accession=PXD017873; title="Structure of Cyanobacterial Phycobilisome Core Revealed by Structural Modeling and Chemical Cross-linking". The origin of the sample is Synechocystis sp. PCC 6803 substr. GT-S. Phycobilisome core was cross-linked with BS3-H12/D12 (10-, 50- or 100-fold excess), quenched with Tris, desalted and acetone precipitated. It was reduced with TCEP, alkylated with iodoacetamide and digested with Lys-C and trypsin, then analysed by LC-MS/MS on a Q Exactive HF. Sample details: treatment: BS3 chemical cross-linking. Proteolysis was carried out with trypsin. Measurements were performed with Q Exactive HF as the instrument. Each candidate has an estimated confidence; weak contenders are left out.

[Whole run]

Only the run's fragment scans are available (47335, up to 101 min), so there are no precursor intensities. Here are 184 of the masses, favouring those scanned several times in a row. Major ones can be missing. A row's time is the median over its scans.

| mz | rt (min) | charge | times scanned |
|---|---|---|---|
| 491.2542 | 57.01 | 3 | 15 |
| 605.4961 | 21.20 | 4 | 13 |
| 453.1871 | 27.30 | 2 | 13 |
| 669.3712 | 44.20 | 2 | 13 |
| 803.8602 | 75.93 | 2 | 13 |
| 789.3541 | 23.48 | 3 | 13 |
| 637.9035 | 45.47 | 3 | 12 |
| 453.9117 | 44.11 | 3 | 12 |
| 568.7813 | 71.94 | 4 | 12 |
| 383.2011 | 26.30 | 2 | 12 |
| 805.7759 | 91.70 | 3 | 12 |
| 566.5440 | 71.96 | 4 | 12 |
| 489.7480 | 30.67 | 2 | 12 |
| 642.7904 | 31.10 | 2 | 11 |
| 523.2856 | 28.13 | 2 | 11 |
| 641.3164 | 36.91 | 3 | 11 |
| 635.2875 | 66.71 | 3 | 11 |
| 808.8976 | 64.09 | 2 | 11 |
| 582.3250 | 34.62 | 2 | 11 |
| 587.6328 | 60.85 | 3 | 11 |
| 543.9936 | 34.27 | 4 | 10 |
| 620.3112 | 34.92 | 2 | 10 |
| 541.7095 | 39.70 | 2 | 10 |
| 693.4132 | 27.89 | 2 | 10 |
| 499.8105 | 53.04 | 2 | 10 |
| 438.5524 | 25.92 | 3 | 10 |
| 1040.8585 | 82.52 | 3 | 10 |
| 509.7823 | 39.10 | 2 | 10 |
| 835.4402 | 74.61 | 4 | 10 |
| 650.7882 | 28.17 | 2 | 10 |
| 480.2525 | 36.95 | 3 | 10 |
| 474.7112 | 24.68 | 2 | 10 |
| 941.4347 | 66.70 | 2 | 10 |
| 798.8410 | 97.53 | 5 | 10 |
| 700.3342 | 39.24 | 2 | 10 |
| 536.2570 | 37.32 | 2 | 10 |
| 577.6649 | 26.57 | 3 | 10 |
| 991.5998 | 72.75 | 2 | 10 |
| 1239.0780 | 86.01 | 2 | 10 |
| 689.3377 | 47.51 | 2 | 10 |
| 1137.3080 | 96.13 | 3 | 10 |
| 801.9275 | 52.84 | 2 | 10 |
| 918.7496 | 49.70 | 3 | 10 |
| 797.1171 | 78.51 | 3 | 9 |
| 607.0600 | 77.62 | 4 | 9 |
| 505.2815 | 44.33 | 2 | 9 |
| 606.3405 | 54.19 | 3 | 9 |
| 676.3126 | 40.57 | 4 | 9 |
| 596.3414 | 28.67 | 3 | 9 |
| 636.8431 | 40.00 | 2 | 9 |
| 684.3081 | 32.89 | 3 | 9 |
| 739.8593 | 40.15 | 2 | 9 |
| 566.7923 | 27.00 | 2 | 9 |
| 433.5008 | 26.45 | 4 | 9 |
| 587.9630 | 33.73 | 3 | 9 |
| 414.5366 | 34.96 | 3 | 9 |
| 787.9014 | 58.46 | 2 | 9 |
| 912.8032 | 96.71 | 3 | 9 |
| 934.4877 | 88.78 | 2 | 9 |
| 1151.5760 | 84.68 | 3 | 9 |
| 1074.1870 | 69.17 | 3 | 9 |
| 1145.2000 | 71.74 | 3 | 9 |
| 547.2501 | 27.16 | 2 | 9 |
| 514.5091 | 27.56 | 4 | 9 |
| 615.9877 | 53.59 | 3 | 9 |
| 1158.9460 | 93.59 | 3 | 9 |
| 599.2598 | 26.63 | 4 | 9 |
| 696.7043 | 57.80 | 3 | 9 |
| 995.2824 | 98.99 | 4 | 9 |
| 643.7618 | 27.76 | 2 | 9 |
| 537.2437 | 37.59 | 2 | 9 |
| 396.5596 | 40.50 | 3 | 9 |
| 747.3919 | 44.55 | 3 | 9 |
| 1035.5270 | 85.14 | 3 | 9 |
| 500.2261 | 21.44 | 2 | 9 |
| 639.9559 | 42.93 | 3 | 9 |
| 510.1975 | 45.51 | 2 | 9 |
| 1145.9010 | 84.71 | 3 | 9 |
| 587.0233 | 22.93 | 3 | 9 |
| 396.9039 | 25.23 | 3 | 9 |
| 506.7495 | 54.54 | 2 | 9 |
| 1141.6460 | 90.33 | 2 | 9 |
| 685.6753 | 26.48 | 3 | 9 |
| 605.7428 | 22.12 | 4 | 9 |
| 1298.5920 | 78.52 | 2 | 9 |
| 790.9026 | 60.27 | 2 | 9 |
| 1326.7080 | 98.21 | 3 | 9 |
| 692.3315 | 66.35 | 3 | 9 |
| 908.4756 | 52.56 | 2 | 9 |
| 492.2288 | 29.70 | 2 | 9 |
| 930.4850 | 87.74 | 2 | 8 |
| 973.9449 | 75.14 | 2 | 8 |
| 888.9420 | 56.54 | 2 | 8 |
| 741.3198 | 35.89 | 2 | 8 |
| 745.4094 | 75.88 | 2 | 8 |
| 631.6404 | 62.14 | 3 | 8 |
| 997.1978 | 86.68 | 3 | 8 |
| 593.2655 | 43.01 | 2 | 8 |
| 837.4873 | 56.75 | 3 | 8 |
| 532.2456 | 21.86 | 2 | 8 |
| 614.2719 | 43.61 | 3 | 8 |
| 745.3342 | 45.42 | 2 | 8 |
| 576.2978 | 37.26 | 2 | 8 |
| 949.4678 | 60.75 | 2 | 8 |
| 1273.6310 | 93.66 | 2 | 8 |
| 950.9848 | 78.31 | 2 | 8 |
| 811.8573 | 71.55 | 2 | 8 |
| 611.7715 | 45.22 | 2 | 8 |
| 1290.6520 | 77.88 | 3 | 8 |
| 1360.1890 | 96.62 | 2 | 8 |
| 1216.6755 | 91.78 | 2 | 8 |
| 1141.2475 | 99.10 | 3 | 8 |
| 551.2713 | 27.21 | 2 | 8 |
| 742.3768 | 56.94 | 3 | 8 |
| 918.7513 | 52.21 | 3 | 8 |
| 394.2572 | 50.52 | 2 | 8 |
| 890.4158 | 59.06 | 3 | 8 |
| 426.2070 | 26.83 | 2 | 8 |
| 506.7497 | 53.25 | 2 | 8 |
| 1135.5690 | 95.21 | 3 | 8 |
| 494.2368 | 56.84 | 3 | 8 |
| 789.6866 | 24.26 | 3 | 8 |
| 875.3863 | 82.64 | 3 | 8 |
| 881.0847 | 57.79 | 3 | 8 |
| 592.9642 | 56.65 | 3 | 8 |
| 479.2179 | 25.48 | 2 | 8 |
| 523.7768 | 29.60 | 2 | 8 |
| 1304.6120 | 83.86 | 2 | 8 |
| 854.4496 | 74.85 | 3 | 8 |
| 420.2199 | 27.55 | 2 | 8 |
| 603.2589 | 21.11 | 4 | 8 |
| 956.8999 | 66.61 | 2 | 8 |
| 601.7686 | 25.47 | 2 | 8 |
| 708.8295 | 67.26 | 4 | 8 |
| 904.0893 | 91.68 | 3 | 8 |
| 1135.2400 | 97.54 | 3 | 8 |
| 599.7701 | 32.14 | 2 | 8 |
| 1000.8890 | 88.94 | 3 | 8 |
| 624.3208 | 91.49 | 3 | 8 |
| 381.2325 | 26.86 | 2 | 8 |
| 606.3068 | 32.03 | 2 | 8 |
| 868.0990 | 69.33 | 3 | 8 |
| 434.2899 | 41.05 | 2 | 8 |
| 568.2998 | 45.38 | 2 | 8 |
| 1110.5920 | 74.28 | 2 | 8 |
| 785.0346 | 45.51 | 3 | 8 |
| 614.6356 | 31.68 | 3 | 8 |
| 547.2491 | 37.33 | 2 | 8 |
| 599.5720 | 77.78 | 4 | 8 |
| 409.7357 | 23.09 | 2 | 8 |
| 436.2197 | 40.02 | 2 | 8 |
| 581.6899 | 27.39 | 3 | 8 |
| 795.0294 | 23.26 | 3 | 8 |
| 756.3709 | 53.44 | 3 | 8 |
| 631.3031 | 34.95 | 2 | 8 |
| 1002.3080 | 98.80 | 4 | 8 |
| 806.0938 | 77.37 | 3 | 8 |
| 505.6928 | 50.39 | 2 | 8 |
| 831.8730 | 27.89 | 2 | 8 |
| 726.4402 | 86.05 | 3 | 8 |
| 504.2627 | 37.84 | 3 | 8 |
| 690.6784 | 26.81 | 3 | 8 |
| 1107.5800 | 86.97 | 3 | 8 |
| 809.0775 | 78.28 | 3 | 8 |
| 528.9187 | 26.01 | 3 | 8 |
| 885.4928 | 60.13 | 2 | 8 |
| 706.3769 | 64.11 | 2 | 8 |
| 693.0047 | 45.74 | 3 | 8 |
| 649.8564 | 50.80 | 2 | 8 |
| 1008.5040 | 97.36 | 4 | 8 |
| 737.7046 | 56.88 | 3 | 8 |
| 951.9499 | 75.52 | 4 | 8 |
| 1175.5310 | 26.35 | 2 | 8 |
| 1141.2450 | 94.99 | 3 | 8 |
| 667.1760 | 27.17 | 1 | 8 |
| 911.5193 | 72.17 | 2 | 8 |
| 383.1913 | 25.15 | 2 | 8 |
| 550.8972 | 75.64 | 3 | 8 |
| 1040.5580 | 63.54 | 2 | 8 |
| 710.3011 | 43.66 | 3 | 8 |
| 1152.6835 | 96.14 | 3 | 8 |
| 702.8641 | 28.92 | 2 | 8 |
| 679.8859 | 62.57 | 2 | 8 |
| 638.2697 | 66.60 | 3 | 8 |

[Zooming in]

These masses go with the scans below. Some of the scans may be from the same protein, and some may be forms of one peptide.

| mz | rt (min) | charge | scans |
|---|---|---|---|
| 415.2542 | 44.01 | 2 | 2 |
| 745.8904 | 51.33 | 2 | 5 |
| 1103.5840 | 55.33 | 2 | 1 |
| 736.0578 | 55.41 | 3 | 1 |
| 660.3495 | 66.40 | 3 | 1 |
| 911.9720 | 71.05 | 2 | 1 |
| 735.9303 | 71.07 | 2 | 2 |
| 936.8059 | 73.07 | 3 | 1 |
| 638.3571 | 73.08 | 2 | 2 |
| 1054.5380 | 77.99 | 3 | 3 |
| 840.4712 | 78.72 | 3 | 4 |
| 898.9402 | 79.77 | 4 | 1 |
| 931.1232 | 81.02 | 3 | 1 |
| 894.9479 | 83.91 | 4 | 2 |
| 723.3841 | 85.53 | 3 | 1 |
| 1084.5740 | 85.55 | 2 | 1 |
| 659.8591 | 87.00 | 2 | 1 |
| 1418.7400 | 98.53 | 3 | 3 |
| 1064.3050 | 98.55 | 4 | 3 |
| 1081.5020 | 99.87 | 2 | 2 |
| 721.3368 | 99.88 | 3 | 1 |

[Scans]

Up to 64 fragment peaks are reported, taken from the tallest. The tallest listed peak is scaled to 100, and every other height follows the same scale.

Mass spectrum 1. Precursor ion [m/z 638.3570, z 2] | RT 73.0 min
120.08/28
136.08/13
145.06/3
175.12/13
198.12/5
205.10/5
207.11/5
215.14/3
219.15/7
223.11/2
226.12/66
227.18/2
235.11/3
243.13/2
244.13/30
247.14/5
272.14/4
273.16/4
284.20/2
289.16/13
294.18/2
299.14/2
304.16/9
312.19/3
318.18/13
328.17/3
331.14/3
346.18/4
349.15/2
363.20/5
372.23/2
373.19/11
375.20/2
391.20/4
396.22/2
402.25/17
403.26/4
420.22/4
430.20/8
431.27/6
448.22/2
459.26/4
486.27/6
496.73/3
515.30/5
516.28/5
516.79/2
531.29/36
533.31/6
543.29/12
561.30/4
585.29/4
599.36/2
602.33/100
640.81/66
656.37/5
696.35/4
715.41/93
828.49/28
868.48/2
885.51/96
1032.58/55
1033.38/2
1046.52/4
Candidates, best first:
1. GSVFGLLAEINR (almost certain, 99%)
From: Cation or drug efflux system protein (slr0369, Q55584)
Assignments:
mz,ion
120.08,F immonium
145.06,b2
175.12,y1
205.10,FG internal
215.14,EI-CO internal
219.15,VF-CO internal
226.12,b3-H2O
227.18,LL internal
243.13,EI internal
244.13,b3
247.14,VF internal
272.14,y2-NH3
284.20,GLL internal
289.16,y2
304.16,VFG internal
318.18,FGL internal
363.20,a4
373.19,b4-H2O
391.20,b4
402.25,y3
420.22,a5
430.20,b5-H2O
431.27,FGLL internal
448.22,b5
516.79,y9^2+
531.29,y4
533.31,a6
543.29,b6-H2O
561.30,b6
602.33,y5
656.37,b7-H2O
715.41,y6
828.49,y7
868.48,y8-NH3
885.51,y8
1032.58,y9

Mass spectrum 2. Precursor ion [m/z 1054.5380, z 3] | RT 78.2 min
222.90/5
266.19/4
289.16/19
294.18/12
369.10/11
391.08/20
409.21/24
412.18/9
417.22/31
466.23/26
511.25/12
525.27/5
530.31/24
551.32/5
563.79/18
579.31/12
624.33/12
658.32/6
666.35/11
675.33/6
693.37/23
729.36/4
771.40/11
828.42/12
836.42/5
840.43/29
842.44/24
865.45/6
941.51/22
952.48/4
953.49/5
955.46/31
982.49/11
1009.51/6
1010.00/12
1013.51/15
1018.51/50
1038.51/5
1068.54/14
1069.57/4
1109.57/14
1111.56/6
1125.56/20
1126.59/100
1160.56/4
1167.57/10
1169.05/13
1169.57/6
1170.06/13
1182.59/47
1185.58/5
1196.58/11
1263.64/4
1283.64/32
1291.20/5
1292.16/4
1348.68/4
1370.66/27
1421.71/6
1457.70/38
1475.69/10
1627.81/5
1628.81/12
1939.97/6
Candidates, best first:
1. IPDAQVFAVNAPPVDGLSSTGGLDFYIQNR (almost certain, 99%)
From: Cation or drug efflux system protein (slr0369, Q55584)
Assignments:
mz,ion
289.16,y2
294.18,PPV internal
409.21,PPVD internal
412.18,PDAQ internal
417.22,y3
466.23,PPVDG internal
511.25,PDAQV internal
525.27,b5
530.31,y4
579.31,PPVDGL internal
624.33,b6
658.32,PDAQVF internal
693.37,y5
729.36,y13^2+
771.40,b7
840.43,y6
842.44,b8
941.51,b9
955.46,y7
1009.51,y19-H2O^2+
1010.00,y19-NH3^2+
1018.51,y19^2+
1038.51,b10-NH3
1068.54,y8
1109.57,b11-NH3
1125.56,y9
1126.59,b11
1160.56,y22^2+
1182.59,y10
1283.64,y11
1370.66,y12
1457.70,y13
1627.81,y15

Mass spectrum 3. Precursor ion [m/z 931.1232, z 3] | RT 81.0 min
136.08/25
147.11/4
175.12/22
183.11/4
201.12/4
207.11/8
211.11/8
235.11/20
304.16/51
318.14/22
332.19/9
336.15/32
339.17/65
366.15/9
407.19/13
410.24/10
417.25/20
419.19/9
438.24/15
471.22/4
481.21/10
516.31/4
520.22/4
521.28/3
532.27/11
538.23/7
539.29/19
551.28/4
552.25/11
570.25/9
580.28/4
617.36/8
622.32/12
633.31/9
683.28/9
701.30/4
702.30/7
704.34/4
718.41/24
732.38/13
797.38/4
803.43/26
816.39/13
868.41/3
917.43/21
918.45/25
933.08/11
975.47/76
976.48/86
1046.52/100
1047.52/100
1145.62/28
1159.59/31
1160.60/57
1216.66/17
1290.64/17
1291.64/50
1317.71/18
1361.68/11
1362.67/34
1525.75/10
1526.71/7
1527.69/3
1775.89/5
Candidates, best first:
1. [-17.0265]-QVQVTTNYVGSDAQTAVDNVTTVLER (highly likely, 90%)
From: Cation or drug efflux system protein (slr0369, Q55584)
Assignments:
mz,ion
136.08,Y immonium
175.12,y1
183.11,a2
211.11,b2
304.16,y2
339.17,b3
407.19,YVGS internal
410.24,a4
417.25,y3
438.24,b4
516.31,y4
521.28,b5-H2O
539.29,b5
617.36,y5
622.32,b6-H2O
718.41,y6
917.43,b8
1145.62,y10
1216.66,y11
1317.71,y12
1775.89,y17
Probably co-isolated: YATYAMLAGDASILDER (2+, m/z 930.44): b2 235.11, b3 336.15, y3 419.19, y4 532.27, b5 570.25, b6 701.30, y7 803.43, y8 918.45, y9 975.47, y11 1159.59, y12 1290.64, y13 1361.68

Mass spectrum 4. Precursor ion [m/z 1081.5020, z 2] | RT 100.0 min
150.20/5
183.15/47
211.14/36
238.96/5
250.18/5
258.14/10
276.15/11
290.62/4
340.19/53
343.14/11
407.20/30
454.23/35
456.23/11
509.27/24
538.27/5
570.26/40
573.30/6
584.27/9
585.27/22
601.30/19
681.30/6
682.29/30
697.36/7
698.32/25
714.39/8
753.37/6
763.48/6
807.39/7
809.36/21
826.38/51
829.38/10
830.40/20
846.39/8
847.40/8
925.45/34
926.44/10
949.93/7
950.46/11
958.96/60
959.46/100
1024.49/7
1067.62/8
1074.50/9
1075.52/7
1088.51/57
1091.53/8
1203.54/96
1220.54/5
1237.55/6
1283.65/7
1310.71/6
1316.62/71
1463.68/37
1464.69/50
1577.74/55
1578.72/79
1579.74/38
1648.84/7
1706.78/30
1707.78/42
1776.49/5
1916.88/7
Candidates, best first:
1. GGMPLENFLDYVQQYMEK (almost certain, 99%)
From: Cation or drug efflux system protein (slr0369, Q55584)
Assignments:
mz,ion
183.15,PL-CO internal
211.14,PL internal
258.14,y2-H2O
276.15,y2
340.19,PLE internal
343.14,b4
407.20,y3
454.23,PLEN internal
456.23,b5
570.26,y4
585.27,b6
601.30,PLENF internal
681.30,b7-H2O
682.29,b7-NH3
698.32,y5
809.36,y6-NH3
826.38,y6
846.39,b8
847.40,b8 M+1
925.45,y7
950.46,y15-NH3^2+
958.96,y15^2+
959.46,b9
1024.49,y16^2+
1074.50,b10
1088.51,y8
1203.54,y9
1220.54,b11-NH3
1237.55,b11
1316.62,y10
1463.68,y11
1464.69,b13
1577.74,y12
1706.78,y13
1707.78,y13 M+1
1916.88,y15

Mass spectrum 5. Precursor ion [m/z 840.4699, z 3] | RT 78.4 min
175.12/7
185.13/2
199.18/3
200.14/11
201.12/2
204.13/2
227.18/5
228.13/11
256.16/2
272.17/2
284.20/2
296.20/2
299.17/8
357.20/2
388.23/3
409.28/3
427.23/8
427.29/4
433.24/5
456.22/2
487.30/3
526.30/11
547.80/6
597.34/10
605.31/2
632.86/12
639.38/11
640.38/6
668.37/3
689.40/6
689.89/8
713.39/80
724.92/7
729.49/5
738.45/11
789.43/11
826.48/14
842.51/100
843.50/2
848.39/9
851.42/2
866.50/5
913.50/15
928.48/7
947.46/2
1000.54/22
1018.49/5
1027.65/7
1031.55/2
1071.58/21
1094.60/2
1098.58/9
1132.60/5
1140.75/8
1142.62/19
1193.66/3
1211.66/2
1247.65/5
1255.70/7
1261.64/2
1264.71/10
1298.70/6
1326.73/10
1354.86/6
Candidates, best first:
1. NIAQVLVQNNVAIAASSLPEVVNR (almost certain, 99%)
From: Cation or drug efflux system protein (slr0369, Q55584)
Assignments:
mz,ion
175.12,y1
185.13,IA internal
200.14,a2
201.12,SL internal
228.13,b2
256.16,AIA internal
284.20,VAI internal
299.17,b3
357.20,y6^2+
388.23,y3
427.23,b4
456.22,VQNN internal
487.30,y4
526.30,b5
639.38,b6
713.39,y6
738.45,b7
826.48,y7
866.50,b8
913.50,y8
1000.54,y9
1071.58,y10
1094.60,b10
1142.62,y11
1193.66,b11
1255.70,y12
1264.71,b12
1326.73,y13

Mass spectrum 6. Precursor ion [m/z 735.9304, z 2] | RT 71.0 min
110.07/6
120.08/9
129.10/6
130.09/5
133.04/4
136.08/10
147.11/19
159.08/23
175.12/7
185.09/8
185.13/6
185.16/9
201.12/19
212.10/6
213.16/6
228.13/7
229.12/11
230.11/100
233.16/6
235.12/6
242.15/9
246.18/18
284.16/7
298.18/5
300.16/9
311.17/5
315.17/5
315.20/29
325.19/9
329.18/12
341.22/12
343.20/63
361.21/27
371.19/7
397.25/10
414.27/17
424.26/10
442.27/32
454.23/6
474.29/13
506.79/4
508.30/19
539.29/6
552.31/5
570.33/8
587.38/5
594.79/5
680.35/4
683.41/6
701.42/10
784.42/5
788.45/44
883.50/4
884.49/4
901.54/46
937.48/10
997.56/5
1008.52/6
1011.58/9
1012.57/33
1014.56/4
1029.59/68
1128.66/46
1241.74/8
Candidates, best first:
1. TGALVQLSNLIDVK (almost certain, 99%)
From: Cation or drug efflux system protein (slr0369, Q55584)
Assignments:
mz,ion
129.10,y1-H2O
130.09,y1-NH3
147.11,y1
159.08,b2
185.13,AL internal
185.16,LV-CO internal
201.12,LS internal
212.10,b3-H2O
213.16,LV internal
228.13,VQ internal
229.12,ID internal
230.11,b3
242.15,QL internal
246.18,y2
311.17,QLS-H2O internal
315.17,LSN internal
315.20,a4
325.19,b4-H2O
329.18,QLS internal
341.22,LVQ internal
343.20,b4
361.21,y3
414.27,a5
424.26,b5-H2O
442.27,b5
474.29,y4
506.79,y9-NH3^2+
552.31,b6-H2O
570.33,b6
587.38,y5
683.41,b7
701.42,y6
788.45,y7
884.49,b9
901.54,y8
997.56,b10
1011.58,y9-H2O
1012.57,y9-NH3
1029.59,y9
1128.66,y10
1241.74,y11

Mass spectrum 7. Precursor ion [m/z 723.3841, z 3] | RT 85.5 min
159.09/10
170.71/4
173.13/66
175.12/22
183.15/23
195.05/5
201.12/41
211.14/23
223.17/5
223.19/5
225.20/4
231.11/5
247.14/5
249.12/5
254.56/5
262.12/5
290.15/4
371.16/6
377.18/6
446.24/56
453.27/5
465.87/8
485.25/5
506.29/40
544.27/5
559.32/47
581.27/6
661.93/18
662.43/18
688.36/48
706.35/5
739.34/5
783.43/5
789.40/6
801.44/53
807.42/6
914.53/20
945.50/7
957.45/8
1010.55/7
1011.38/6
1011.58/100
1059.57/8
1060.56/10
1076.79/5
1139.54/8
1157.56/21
Candidates, best first:
1. TVFTQFTFNAPLLEIGVDR (almost certain, 99%)
From: Cation or drug efflux system protein (slr0369, Q55584)
Assignments:
mz,ion
173.13,a2
175.12,y1
183.15,PL-CO internal
201.12,b2
211.14,PL internal
231.11,FT-H2O internal
247.14,VF internal
249.12,FT internal
262.12,FN internal
290.15,y2
377.18,FTQ internal
446.24,y4
506.29,y9^2+
559.32,y5
688.36,y6
783.43,y7-H2O
801.44,y7
914.53,y8
1011.58,y9
1139.54,b10-H2O
1157.56,b10

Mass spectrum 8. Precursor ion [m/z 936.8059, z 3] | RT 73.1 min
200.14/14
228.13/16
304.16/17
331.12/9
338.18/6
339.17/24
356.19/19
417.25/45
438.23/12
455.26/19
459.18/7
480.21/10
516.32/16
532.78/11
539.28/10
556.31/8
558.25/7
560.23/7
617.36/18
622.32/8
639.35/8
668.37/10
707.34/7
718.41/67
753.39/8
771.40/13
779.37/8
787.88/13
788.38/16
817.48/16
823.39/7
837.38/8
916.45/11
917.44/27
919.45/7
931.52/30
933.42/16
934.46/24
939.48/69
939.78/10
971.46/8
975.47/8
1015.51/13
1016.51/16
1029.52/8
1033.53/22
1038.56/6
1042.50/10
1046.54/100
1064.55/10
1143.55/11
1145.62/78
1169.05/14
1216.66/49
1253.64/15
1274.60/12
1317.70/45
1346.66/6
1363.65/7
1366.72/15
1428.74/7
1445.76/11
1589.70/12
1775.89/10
Compared with scan 3, the neutral mass is about 17.05 Da heavier. Shared peaks include scan 3's y3, y4, y5, y6, y10, y11, y12 and y17. Moved by the same mass: scan 3's b8 to 934.46.
Candidates, best first:
1. QVQVTTNYVGSDAQTAVDNVTTVLER (almost certain, 99%)
From: Cation or drug efflux system protein (slr0369, Q55584)
Assignments:
mz,ion
200.14,a2
228.13,b2
304.16,y2
331.12,GSDA internal
338.18,b3-H2O
339.17,b3-NH3
356.19,b3
417.25,y3
438.23,b4-NH3
455.26,b4
480.21,TTNY internal
516.32,y4
539.28,b5-NH3
556.31,b5
617.36,y5
639.35,b6-H2O
718.41,y6
753.39,b7-H2O
771.40,b7
817.48,y7
916.45,b8-H2O
917.44,b8-NH3
931.52,y8
934.46,b8
1015.51,b9-H2O
1016.51,b9-NH3
1029.52,y9-NH3
1033.53,b9
1046.54,y9
1145.62,y10
1216.66,y11
1274.60,b12-H2O
1317.70,y12
1363.65,b13
1428.74,y13-NH3
1445.76,y13
1775.89,y17

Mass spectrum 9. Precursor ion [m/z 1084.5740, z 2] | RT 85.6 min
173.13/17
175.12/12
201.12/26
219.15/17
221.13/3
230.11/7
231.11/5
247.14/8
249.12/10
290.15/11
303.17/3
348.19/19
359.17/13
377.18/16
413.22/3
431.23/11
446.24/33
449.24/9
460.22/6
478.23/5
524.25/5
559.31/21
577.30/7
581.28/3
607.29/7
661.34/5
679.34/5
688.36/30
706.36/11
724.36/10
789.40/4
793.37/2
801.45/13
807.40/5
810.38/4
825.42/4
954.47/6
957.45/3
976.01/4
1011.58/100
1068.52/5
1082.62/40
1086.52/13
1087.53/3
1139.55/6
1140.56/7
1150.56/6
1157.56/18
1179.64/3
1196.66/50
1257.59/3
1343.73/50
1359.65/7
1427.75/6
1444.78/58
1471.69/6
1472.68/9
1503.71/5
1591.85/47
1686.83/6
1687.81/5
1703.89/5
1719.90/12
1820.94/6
The same neutral mass as scan 7, at another charge and at about the same time. The peaks in common include scan 7's b10, y1, y2, y4, y5, y6, y7 and y9.
Candidates, best first:
1. TVFTQFTFNAPLLEIGVDR (almost certain, 99%)
From: Cation or drug efflux system protein (slr0369, Q55584)
Assignments:
mz,ion
173.13,a2
175.12,y1
201.12,b2
219.15,VF-CO internal
221.13,FT-CO internal
230.11,TQ internal
231.11,FT-H2O internal
247.14,VF internal
249.12,FT internal
290.15,y2
348.19,b3
359.17,FTQ-H2O internal
377.18,FTQ internal
431.23,b4-H2O
446.24,y4
449.24,b4
478.23,TQFT internal
524.25,FTQF internal
559.31,y5
577.30,b5
688.36,y6
706.36,b6-H2O
801.45,y7
807.40,b7-H2O
825.42,b7
954.47,b8-H2O
1011.58,y9
1068.52,b9-H2O
1082.62,y10
1086.52,b9
1139.55,b10-H2O
1140.56,b10-H2O M+1
1157.56,b10
1179.64,y11-NH3
1196.66,y11
1343.73,y12
1427.75,y13-NH3
1444.78,y13
1591.85,y14
1719.90,y15
1820.94,y16

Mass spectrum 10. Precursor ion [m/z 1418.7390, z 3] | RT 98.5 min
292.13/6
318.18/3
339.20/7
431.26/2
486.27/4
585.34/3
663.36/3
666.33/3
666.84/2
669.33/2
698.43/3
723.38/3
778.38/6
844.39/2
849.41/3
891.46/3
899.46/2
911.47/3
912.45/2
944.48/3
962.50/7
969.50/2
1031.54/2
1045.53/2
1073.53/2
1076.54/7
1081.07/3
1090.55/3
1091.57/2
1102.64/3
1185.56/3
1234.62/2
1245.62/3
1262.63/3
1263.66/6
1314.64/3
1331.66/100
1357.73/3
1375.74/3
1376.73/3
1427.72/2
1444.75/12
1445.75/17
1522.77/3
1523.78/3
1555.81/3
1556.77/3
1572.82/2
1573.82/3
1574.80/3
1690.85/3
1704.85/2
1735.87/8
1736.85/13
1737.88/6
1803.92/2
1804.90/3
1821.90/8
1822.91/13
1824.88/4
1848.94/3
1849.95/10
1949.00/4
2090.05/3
Candidates, best first:
1. ATIGTQNYIQTALFNNAPAVAFVIYQLPGTNALDTANMVK (highly likely, 90%)
From: Cation or drug efflux system protein (slr0369, Q55584)
Assignments:
mz,ion
292.13,YQ internal
318.18,VAF internal
339.20,QLP internal
431.26,AFVI internal
486.27,PAVAF internal
585.34,PAVAFV internal
663.36,y6
666.33,y13^2+
669.33,b7-NH3
778.38,y7
849.41,b8
891.46,y8
944.48,b9-H2O
962.50,b9
1073.53,b10-NH3
1076.54,y10
1090.55,b10
1234.62,y12
1245.62,b12-NH3
1262.63,b12
1314.64,y13-NH3
1331.66,y13
1357.73,b13-H2O
1375.74,b13
1376.73,b13 M+1
1427.72,y14-NH3
1444.75,y14
1445.75,y14 M+1
1522.77,b14
1523.78,y29-NH3^2+
1555.81,y15-NH3
1572.82,y15
1573.82,y30-H2O^2+
1735.87,y16
1803.92,b17-H2O
1804.90,b17-NH3
1821.90,b17
1822.91,b17 M+1
1848.94,y17

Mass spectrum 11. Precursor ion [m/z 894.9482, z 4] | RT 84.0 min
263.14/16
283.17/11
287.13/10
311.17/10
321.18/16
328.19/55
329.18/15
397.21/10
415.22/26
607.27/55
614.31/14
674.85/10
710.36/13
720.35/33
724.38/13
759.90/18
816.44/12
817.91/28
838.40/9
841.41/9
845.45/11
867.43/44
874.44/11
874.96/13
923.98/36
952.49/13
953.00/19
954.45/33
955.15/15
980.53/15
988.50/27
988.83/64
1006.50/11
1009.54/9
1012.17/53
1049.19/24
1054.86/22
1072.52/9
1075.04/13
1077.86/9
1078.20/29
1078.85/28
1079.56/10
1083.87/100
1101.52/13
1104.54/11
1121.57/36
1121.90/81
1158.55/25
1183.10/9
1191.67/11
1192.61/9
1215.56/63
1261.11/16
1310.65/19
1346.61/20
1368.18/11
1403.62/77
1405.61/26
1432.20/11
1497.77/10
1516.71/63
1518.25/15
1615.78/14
Candidates, best first:
1. DVISQATEIVSARPEVEHVLGMGGFSFLGNDSSK (almost certain, 99%)
From: Cation or drug efflux system protein (slr0369, Q55584)
Assignments:
mz,ion
287.13,SQA internal
311.17,ISQ-H2O internal
321.18,y3
328.19,b3
329.18,ISQ internal
397.21,b4-H2O
415.22,b4
607.27,y6
614.31,b6
720.35,y7
867.43,y8
954.45,y9
988.50,y28^3+
1012.17,y29^3+
1054.86,y30^3+
1083.87,y31^3+
1101.52,y10
1121.57,y32^3+
1121.90,y32^3+ M+1
1158.55,y11
1215.56,y12
1261.11,y24^2+
1310.65,y25^2+
1346.61,y13
1403.62,y14
1516.71,y15
1615.78,y16

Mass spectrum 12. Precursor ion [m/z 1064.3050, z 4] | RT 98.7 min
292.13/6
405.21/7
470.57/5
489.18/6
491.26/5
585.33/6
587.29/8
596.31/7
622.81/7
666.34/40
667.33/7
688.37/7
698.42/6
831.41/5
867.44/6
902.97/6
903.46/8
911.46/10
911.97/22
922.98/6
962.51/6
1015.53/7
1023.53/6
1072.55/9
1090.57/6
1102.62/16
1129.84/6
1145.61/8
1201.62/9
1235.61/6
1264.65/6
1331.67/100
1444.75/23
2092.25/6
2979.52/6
Same neutral mass as scan 10, in a different charge state and at about the same time. Recurring here: that scan's b9, b10, y13, y13^2+ and y14.
Candidates, best first:
1. ATIGTQNYIQTALFNNAPAVAFVIYQLPGTNALDTANMVK (about even, 60%)
2. something unlisted (about even, 40%)
From: Cation or drug efflux system protein (slr0369, Q55584), if the peptide is right
Assignments:
mz,ion
292.13,YQ internal
405.21,YIQ internal
491.26,y4
666.34,y13^2+
831.41,b8-H2O
962.51,b9
1072.55,b10-H2O
1090.57,b10
1331.67,y13
1444.75,y14

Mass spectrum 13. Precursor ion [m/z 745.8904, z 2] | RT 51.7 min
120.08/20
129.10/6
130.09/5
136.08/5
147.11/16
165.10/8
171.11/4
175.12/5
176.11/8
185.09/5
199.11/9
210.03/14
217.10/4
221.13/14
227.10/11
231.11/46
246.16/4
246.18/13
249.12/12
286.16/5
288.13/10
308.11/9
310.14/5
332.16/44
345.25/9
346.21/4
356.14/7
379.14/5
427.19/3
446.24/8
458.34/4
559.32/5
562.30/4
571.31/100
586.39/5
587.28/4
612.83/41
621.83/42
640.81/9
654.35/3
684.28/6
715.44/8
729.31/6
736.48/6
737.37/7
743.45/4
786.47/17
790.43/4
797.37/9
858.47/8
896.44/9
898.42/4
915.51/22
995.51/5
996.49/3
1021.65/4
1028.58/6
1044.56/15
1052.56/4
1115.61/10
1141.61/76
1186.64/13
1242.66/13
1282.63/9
Candidates, best first:
1. FTTPEEAEQIVVK (almost certain, 99%)
From: Cation or drug efflux system protein (slr0369, Q55584)
Assignments:
mz,ion
120.08,F immonium
130.09,y1-NH3
147.11,y1
171.11,TP-CO internal
199.11,TP internal
221.13,a2
227.10,PE internal
231.11,b2-H2O
246.18,y2
249.12,b2
332.16,b3-H2O
345.25,y3
356.14,PEE internal
458.34,y4
562.30,y10-H2O^2+
571.31,y10^2+
586.39,y5
612.83,y11-H2O^2+
621.83,y11^2+
684.28,PEEAEQ internal
737.37,prec-NH3^2+
786.47,y7
915.51,y8
1044.56,y9
1141.61,y10
1242.66,y11

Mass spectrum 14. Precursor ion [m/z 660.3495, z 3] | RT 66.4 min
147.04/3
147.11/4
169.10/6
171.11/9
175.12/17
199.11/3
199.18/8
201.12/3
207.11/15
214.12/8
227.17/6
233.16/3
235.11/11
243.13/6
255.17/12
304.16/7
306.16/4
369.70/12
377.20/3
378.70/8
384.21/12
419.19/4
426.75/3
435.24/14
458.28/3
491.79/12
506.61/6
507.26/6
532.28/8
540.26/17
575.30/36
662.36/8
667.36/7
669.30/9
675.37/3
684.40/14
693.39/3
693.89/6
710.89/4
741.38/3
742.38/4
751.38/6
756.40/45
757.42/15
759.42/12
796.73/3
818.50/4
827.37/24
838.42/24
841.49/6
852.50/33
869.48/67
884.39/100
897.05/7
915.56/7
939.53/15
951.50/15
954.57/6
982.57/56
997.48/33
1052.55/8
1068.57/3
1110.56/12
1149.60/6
Candidates, best first:
1. RIDGVGSAILIGASEYAMR (almost certain, 99%)
From: Cation or drug efflux system protein (slr0369, Q55584)
Assignments:
mz,ion
171.11,IG internal
175.12,y1
199.18,IL-CO internal
207.11,YA-CO internal
214.12,GVG internal
227.17,IL internal
235.11,YA internal
306.16,y2
369.70,b8-H2O^2+
377.20,y3
378.70,b8^2+
435.24,b9^2+
491.79,b10^2+
532.28,y16^3+
540.26,y4
667.36,b7-H2O
669.30,y5
756.40,b8
827.37,y7
841.49,a9
869.48,b9
884.39,y8
954.57,a10
982.57,b10
997.48,y9
1110.56,y10

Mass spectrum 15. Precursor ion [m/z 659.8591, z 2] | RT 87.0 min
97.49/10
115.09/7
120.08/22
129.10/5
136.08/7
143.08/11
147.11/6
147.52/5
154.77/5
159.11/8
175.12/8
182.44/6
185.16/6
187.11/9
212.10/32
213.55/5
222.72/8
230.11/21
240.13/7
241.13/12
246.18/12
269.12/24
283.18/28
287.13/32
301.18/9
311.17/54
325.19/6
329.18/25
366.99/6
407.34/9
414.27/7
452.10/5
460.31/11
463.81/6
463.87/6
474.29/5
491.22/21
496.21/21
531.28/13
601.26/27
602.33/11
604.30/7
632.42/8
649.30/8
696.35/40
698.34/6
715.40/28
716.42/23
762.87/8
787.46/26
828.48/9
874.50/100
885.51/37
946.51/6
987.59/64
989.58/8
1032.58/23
Against scan 1, the neutral mass is about 43.00 Da heavier. Recurring here: that scan's y1, y4, y5, y6, y7, y8 and y9. Moved by the same mass: that scan's b3 to 287.13, b5 to 491.22, b6 to 604.30.
Candidates, best first:
1. [+43.0058]-GSVFGLLAEINR (more likely than not, 75%)
2. something unlisted (less likely, 25%)
From: Cation or drug efflux system protein (slr0369, Q55584), if the peptide is right
Assignments:
mz,ion
120.08,F immonium
175.12,y1
269.12,b3-H2O
287.13,b3
491.22,b5
531.28,y4
602.33,y5
604.30,b6
715.40,y6
828.48,y7
885.51,y8
1032.58,y9

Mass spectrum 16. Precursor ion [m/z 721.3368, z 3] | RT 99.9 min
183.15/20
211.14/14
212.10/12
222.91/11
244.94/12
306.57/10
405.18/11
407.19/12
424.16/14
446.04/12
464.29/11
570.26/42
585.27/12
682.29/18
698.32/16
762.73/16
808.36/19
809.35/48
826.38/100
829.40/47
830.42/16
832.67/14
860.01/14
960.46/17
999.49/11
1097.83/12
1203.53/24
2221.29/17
Same neutral mass as scan 4, at another charge and at about the same time. The peaks in common include that scan's b6, y3, y4, y5, y6 and y9.
Candidates, best first:
1. GGMPLENFLDYVQQYMEK (highly likely, 90%)
From: Cation or drug efflux system protein (slr0369, Q55584)
Assignments:
mz,ion
183.15,PL-CO internal
211.14,PL internal
405.18,y6-NH3^2+
407.19,y3
424.16,YME internal
570.26,y4
585.27,b6
682.29,b7-NH3
698.32,y5
808.36,y6-H2O
809.35,y6-NH3
826.38,y6
1203.53,y9

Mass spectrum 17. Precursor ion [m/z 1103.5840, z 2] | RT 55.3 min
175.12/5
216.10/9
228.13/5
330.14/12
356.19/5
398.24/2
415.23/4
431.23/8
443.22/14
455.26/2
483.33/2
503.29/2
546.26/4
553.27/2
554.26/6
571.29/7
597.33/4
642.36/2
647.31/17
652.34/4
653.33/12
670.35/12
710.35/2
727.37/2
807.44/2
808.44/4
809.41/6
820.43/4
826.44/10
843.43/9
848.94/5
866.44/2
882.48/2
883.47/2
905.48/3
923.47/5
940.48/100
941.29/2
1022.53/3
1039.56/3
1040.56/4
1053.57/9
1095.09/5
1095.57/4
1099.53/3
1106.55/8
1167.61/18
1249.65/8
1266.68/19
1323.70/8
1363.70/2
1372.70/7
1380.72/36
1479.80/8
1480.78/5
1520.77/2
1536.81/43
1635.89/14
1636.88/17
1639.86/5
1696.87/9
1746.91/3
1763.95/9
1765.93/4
Candidates, best first:
1. SQNIQVGVGGVNLPPVTDQQR (almost certain, 99%)
From: Cation or drug efflux system protein (slr0369, Q55584)
Assignments:
mz,ion
175.12,y1
216.10,b2
228.13,NI internal
330.14,b3
356.19,QNI internal
398.24,IQVG internal
415.23,a4
431.23,y3
443.22,b4
455.26,NIQV internal
546.26,y4
553.27,b5-H2O
554.26,b5-NH3
571.29,b5
642.36,a6
647.31,y5
652.34,b6-H2O
653.33,b6-NH3
670.35,b6
710.35,b7-NH3
727.37,b7
808.44,b8-H2O
809.41,b8-NH3
826.44,b8
843.43,y7
866.44,b9-NH3
882.48,y17^2+
883.47,b9
940.48,b10
1022.53,b11-NH3
1039.56,b11
1040.56,b11 M+1
1053.57,y9
1167.61,y10
1249.65,b13-NH3
1266.68,b13
1323.70,y12
1363.70,y13-NH3
1380.72,y13
1479.80,y14
1536.81,y15
1635.89,y16
1636.88,y16 M+1
1746.91,y17-NH3
1763.95,y17

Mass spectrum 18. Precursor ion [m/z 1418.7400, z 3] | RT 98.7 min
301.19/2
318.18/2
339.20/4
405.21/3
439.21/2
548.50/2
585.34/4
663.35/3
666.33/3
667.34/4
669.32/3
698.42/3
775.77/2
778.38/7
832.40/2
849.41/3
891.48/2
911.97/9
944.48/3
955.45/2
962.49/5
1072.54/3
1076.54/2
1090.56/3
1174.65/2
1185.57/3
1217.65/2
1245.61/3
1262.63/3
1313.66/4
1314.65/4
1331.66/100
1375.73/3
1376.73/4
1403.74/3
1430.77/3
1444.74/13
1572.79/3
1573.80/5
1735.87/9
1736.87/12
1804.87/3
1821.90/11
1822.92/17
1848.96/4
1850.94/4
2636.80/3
Same precursor as scan 10 and at about the same time. Recurring here: that scan's y8, y10, y13, y13^2+, y14, y15, y16 and y17.
Candidates, best first:
1. ATIGTQNYIQTALFNNAPAVAFVIYQLPGTNALDTANMVK (highly likely, 90%)
From: Cation or drug efflux system protein (slr0369, Q55584)
Assignments:
mz,ion
318.18,VAF internal
339.20,QLP internal
405.21,YIQ internal
585.34,PAVAFV internal
663.35,y6
666.33,y13^2+
669.32,b7-NH3
778.38,y7
849.41,b8
891.48,y8
944.48,b9-H2O
962.49,b9
1072.54,b10-H2O
1076.54,y10
1090.56,b10
1245.61,b12-NH3
1262.63,b12
1313.66,y13-H2O
1314.65,y13-NH3
1331.66,y13
1375.73,b13
1376.73,b13 M+1
1444.74,y14
1572.79,y15
1573.80,y30-H2O^2+
1735.87,y16
1736.87,y16 M+1
1804.87,b17-NH3
1821.90,b17
1822.92,b17 M+1
1848.96,y17

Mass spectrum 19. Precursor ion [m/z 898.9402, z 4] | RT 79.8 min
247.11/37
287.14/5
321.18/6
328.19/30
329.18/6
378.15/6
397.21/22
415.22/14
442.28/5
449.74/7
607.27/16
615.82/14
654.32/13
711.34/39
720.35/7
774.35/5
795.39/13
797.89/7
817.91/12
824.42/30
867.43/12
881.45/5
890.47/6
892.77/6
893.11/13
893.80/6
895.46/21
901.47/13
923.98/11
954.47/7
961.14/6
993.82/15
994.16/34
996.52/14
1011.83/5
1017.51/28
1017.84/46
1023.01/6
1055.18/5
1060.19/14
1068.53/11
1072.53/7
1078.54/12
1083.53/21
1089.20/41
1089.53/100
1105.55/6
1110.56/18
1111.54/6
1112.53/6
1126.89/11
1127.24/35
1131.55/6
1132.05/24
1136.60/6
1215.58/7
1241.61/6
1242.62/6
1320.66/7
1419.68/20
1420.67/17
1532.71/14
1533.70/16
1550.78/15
Against scan 11, the neutral mass is about 15.97 Da heavier. Shared peaks include scan 11's b3, b4, y3, y6, y7, y8, y9 and y12. Shifted by that mass, divided by the ion's charge: scan 11's y15 to 1532.71, y28^3+ to 993.82, y29^3+ to 1017.51, y30^3+ to 1060.19, y31^3+ to 1089.20.
Candidates, best first:
1. DVISQATEIVSARPEVEHVLGM[+15.9949]GGFSFLGNDSSK (highly likely, 90%)
From: Cation or drug efflux system protein (slr0369, Q55584)
Assignments:
mz,ion
287.14,SQA internal
321.18,y3
328.19,b3
329.18,ISQ internal
397.21,b4-H2O
415.22,b4
607.27,y6
720.35,y7
867.43,y8
954.47,y9
993.82,y28^3+
994.16,y28^3+ M+1
1017.51,y29^3+
1060.19,y30^3+
1083.53,y10-H2O
1089.20,y31^3+
1089.53,y31^3+ M+1
1126.89,y32^3+
1215.58,y12
1532.71,y15
1533.70,y15 M+1

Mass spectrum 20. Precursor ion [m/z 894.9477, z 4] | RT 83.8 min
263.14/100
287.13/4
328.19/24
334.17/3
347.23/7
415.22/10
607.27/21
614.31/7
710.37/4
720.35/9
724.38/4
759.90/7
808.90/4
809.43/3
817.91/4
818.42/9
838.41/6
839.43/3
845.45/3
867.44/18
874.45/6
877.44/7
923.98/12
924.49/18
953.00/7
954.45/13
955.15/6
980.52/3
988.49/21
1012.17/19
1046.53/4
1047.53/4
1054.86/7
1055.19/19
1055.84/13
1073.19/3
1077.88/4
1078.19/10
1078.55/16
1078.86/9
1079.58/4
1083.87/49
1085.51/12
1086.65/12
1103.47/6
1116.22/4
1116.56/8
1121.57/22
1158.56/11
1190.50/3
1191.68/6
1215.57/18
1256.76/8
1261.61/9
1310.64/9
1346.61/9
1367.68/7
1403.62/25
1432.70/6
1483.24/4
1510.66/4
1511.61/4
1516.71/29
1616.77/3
The same precursor as scan 11 and at about the same time. Recurring here: scan 11's y14, y15, y25^2+, y28^3+, y29^3+, y30^3+, y31^3+ and y32^3+.
Candidates, best first:
1. DVISQATEIVSARPEVEHVLGMGGFSFLGNDSSK (highly likely, 90%)
From: Cation or drug efflux system protein (slr0369, Q55584)
Assignments:
mz,ion
287.13,SQA internal
328.19,b3
415.22,b4
607.27,y6
614.31,b6
720.35,y7
867.44,y8
954.45,y9
988.49,y28^3+
1012.17,y29^3+
1054.86,y30^3+
1055.19,y30^3+ M+1
1083.87,y31^3+
1121.57,y32^3+
1158.56,y11
1215.57,y12
1310.64,y25^2+
1346.61,y13
1403.62,y14
1516.71,y15
1616.77,y31-NH3^2+

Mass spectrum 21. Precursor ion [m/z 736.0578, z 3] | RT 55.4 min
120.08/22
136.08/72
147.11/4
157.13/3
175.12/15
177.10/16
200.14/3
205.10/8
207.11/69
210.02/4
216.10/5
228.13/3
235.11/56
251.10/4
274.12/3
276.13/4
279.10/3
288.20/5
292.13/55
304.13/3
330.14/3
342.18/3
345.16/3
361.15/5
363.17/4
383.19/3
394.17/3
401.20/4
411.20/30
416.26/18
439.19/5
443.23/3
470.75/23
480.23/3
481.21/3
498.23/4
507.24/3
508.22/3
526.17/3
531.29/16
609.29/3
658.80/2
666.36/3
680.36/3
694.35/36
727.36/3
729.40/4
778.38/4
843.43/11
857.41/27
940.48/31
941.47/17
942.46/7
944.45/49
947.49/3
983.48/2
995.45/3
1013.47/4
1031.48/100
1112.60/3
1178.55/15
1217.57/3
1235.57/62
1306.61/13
The same neutral mass as scan 17, at another charge and at about the same time. Shared peaks include that scan's b2, b3, b4, b10, y1 and y7.
Candidates, best first:
1. SQNIQVGVGGVNLPPVTDQQR (highly likely, 90%)
From: Cation or drug efflux system protein (slr0369, Q55584)
Assignments:
mz,ion
175.12,y1
216.10,b2
330.14,b3
443.23,b4
470.75,y8^2+
843.43,y7
940.48,b10

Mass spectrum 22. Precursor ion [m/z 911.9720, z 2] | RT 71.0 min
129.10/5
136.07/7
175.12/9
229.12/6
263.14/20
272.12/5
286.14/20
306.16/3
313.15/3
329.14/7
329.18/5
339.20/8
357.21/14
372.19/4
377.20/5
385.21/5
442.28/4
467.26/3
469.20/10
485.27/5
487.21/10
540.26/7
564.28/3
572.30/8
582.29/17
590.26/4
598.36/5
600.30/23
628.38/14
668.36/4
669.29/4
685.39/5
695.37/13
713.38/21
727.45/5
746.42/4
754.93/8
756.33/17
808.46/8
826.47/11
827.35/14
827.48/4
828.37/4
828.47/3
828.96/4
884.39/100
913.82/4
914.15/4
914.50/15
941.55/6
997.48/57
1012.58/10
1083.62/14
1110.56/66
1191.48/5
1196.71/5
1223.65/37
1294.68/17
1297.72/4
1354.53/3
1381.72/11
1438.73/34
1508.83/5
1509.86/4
Compared with scan 14, the neutral mass is about 156.10 Da lighter. Shared peaks include that scan's y1, y2, y3, y4, y8, y9 and y10. Shifted by that mass: scan 14's b8 to 600.30 (b7 here), b9 to 713.38 (b8 here), b10 to 826.47 (b9 here).
Candidates, best first:
1. IDGVGSAILIGASEYAMR (almost certain, 99%)
From: Cation or drug efflux system protein (slr0369, Q55584)
Assignments:
mz,ion
136.07,Y immonium
175.12,y1
229.12,b2
272.12,DGV internal
286.14,b3
306.16,y2
329.14,DGVG internal
329.18,GSAI internal
357.21,a4
377.20,y3
385.21,b4
540.26,y4
572.30,a7
582.29,b7-H2O
600.30,b7
685.39,a8
695.37,b8-H2O
713.38,b8
756.33,y6
808.46,b9-H2O
826.47,b9
884.39,y8
997.48,y9
1110.56,y10
1223.65,y11
1294.68,y12
1381.72,y13
1438.73,y14

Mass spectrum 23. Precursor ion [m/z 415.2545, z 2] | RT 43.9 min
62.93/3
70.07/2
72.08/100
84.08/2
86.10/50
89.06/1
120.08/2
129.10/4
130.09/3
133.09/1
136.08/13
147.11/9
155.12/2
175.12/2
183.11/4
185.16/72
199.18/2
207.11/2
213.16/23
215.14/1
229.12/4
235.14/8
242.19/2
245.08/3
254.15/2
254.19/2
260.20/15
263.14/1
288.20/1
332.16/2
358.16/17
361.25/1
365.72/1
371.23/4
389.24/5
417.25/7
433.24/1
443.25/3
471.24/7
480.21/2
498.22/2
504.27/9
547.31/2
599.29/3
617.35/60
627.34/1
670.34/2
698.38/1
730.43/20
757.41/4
Candidates, best first:
1. VLLDEIK (almost certain, 99%)
From: Cation or drug efflux system protein (slr0369, Q55584)
Assignments:
mz,ion
72.08,V immonium
84.08,K-NH3 immonium
86.10,L/I immonium
129.10,y1-H2O
130.09,y1-NH3
147.11,y1
185.16,a2
213.16,b2
229.12,LD internal
242.19,y2-H2O
245.08,DE internal
260.20,y2
358.16,LDE internal
365.72,y6^2+
371.23,y3-H2O
389.24,y3
471.24,LLDE internal
504.27,y4
617.35,y5
730.43,y6

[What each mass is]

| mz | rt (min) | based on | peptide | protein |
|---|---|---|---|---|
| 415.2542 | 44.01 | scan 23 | VLLDEIK | Cation or drug efflux system protein (Q55584) |
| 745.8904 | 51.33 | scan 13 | FTTPEEAEQIVVK | Cation or drug efflux system protein (Q55584) |
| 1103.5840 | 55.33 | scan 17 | SQNIQVGVGGVNLPPVTDQQR | Cation or drug efflux system protein (Q55584) |
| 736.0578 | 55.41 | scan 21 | SQNIQVGVGGVNLPPVTDQQR | Cation or drug efflux system protein (Q55584) |
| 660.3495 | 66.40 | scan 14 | RIDGVGSAILIGASEYAMR | Cation or drug efflux system protein (Q55584) |
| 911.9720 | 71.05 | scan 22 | IDGVGSAILIGASEYAMR | Cation or drug efflux system protein (Q55584) |
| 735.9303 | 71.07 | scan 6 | TGALVQLSNLIDVK | Cation or drug efflux system protein (Q55584) |
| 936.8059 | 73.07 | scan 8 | QVQVTTNYVGSDAQTAVDNVTTVLER | Cation or drug efflux system protein (Q55584) |
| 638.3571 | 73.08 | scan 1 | GSVFGLLAEINR | Cation or drug efflux system protein (Q55584) |
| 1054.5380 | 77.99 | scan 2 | IPDAQVFAVNAPPVDGLSSTGGLDFYIQNR | Cation or drug efflux system protein (Q55584) |
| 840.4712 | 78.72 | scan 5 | NIAQVLVQNNVAIAASSLPEVVNR | Cation or drug efflux system protein (Q55584) |
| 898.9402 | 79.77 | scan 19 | DVISQATEIVSARPEVEHVLGM[+15.9949]GGFSFLGNDSSK | Cation or drug efflux system protein (Q55584) |
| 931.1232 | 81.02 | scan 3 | [-17.0265]-QVQVTTNYVGSDAQTAVDNVTTVLER | Cation or drug efflux system protein (Q55584) |
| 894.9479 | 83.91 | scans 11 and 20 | DVISQATEIVSARPEVEHVLGMGGFSFLGNDSSK | Cation or drug efflux system protein (Q55584) |
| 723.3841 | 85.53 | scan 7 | TVFTQFTFNAPLLEIGVDR | Cation or drug efflux system protein (Q55584) |
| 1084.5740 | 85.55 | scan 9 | TVFTQFTFNAPLLEIGVDR | Cation or drug efflux system protein (Q55584) |
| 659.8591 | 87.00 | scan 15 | [+43.0058]-GSVFGLLAEINR (uncertain) | Cation or drug efflux system protein (Q55584), if the peptide is right |
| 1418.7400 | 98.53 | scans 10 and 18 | ATIGTQNYIQTALFNNAPAVAFVIYQLPGTNALDTANMVK | Cation or drug efflux system protein (Q55584) |
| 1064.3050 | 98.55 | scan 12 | ATIGTQNYIQTALFNNAPAVAFVIYQLPGTNALDTANMVK (uncertain) | Cation or drug efflux system protein (Q55584), if the peptide is right |
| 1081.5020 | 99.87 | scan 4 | GGMPLENFLDYVQQYMEK | Cation or drug efflux system protein (Q55584) |
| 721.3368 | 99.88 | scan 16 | GGMPLENFLDYVQQYMEK | Cation or drug efflux system protein (Q55584) |

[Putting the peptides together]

- Scans 1, 2, 3, 4, 5, 6, 7, 8, 9, 10, 11, 13, 14, 16, 17, 18, 19, 20, 21, 22 and 23: 14 peptides of Cation or drug efflux system protein (slr0369, Q55584). These scans cover residues 46-71, 105-128, 170-195, 219-239, 250-262, 278-317, 596-629, 647-658, 664-711, 722-740 and 802-815 of its 1083 residues. Scans 12 and 15 may belong here too.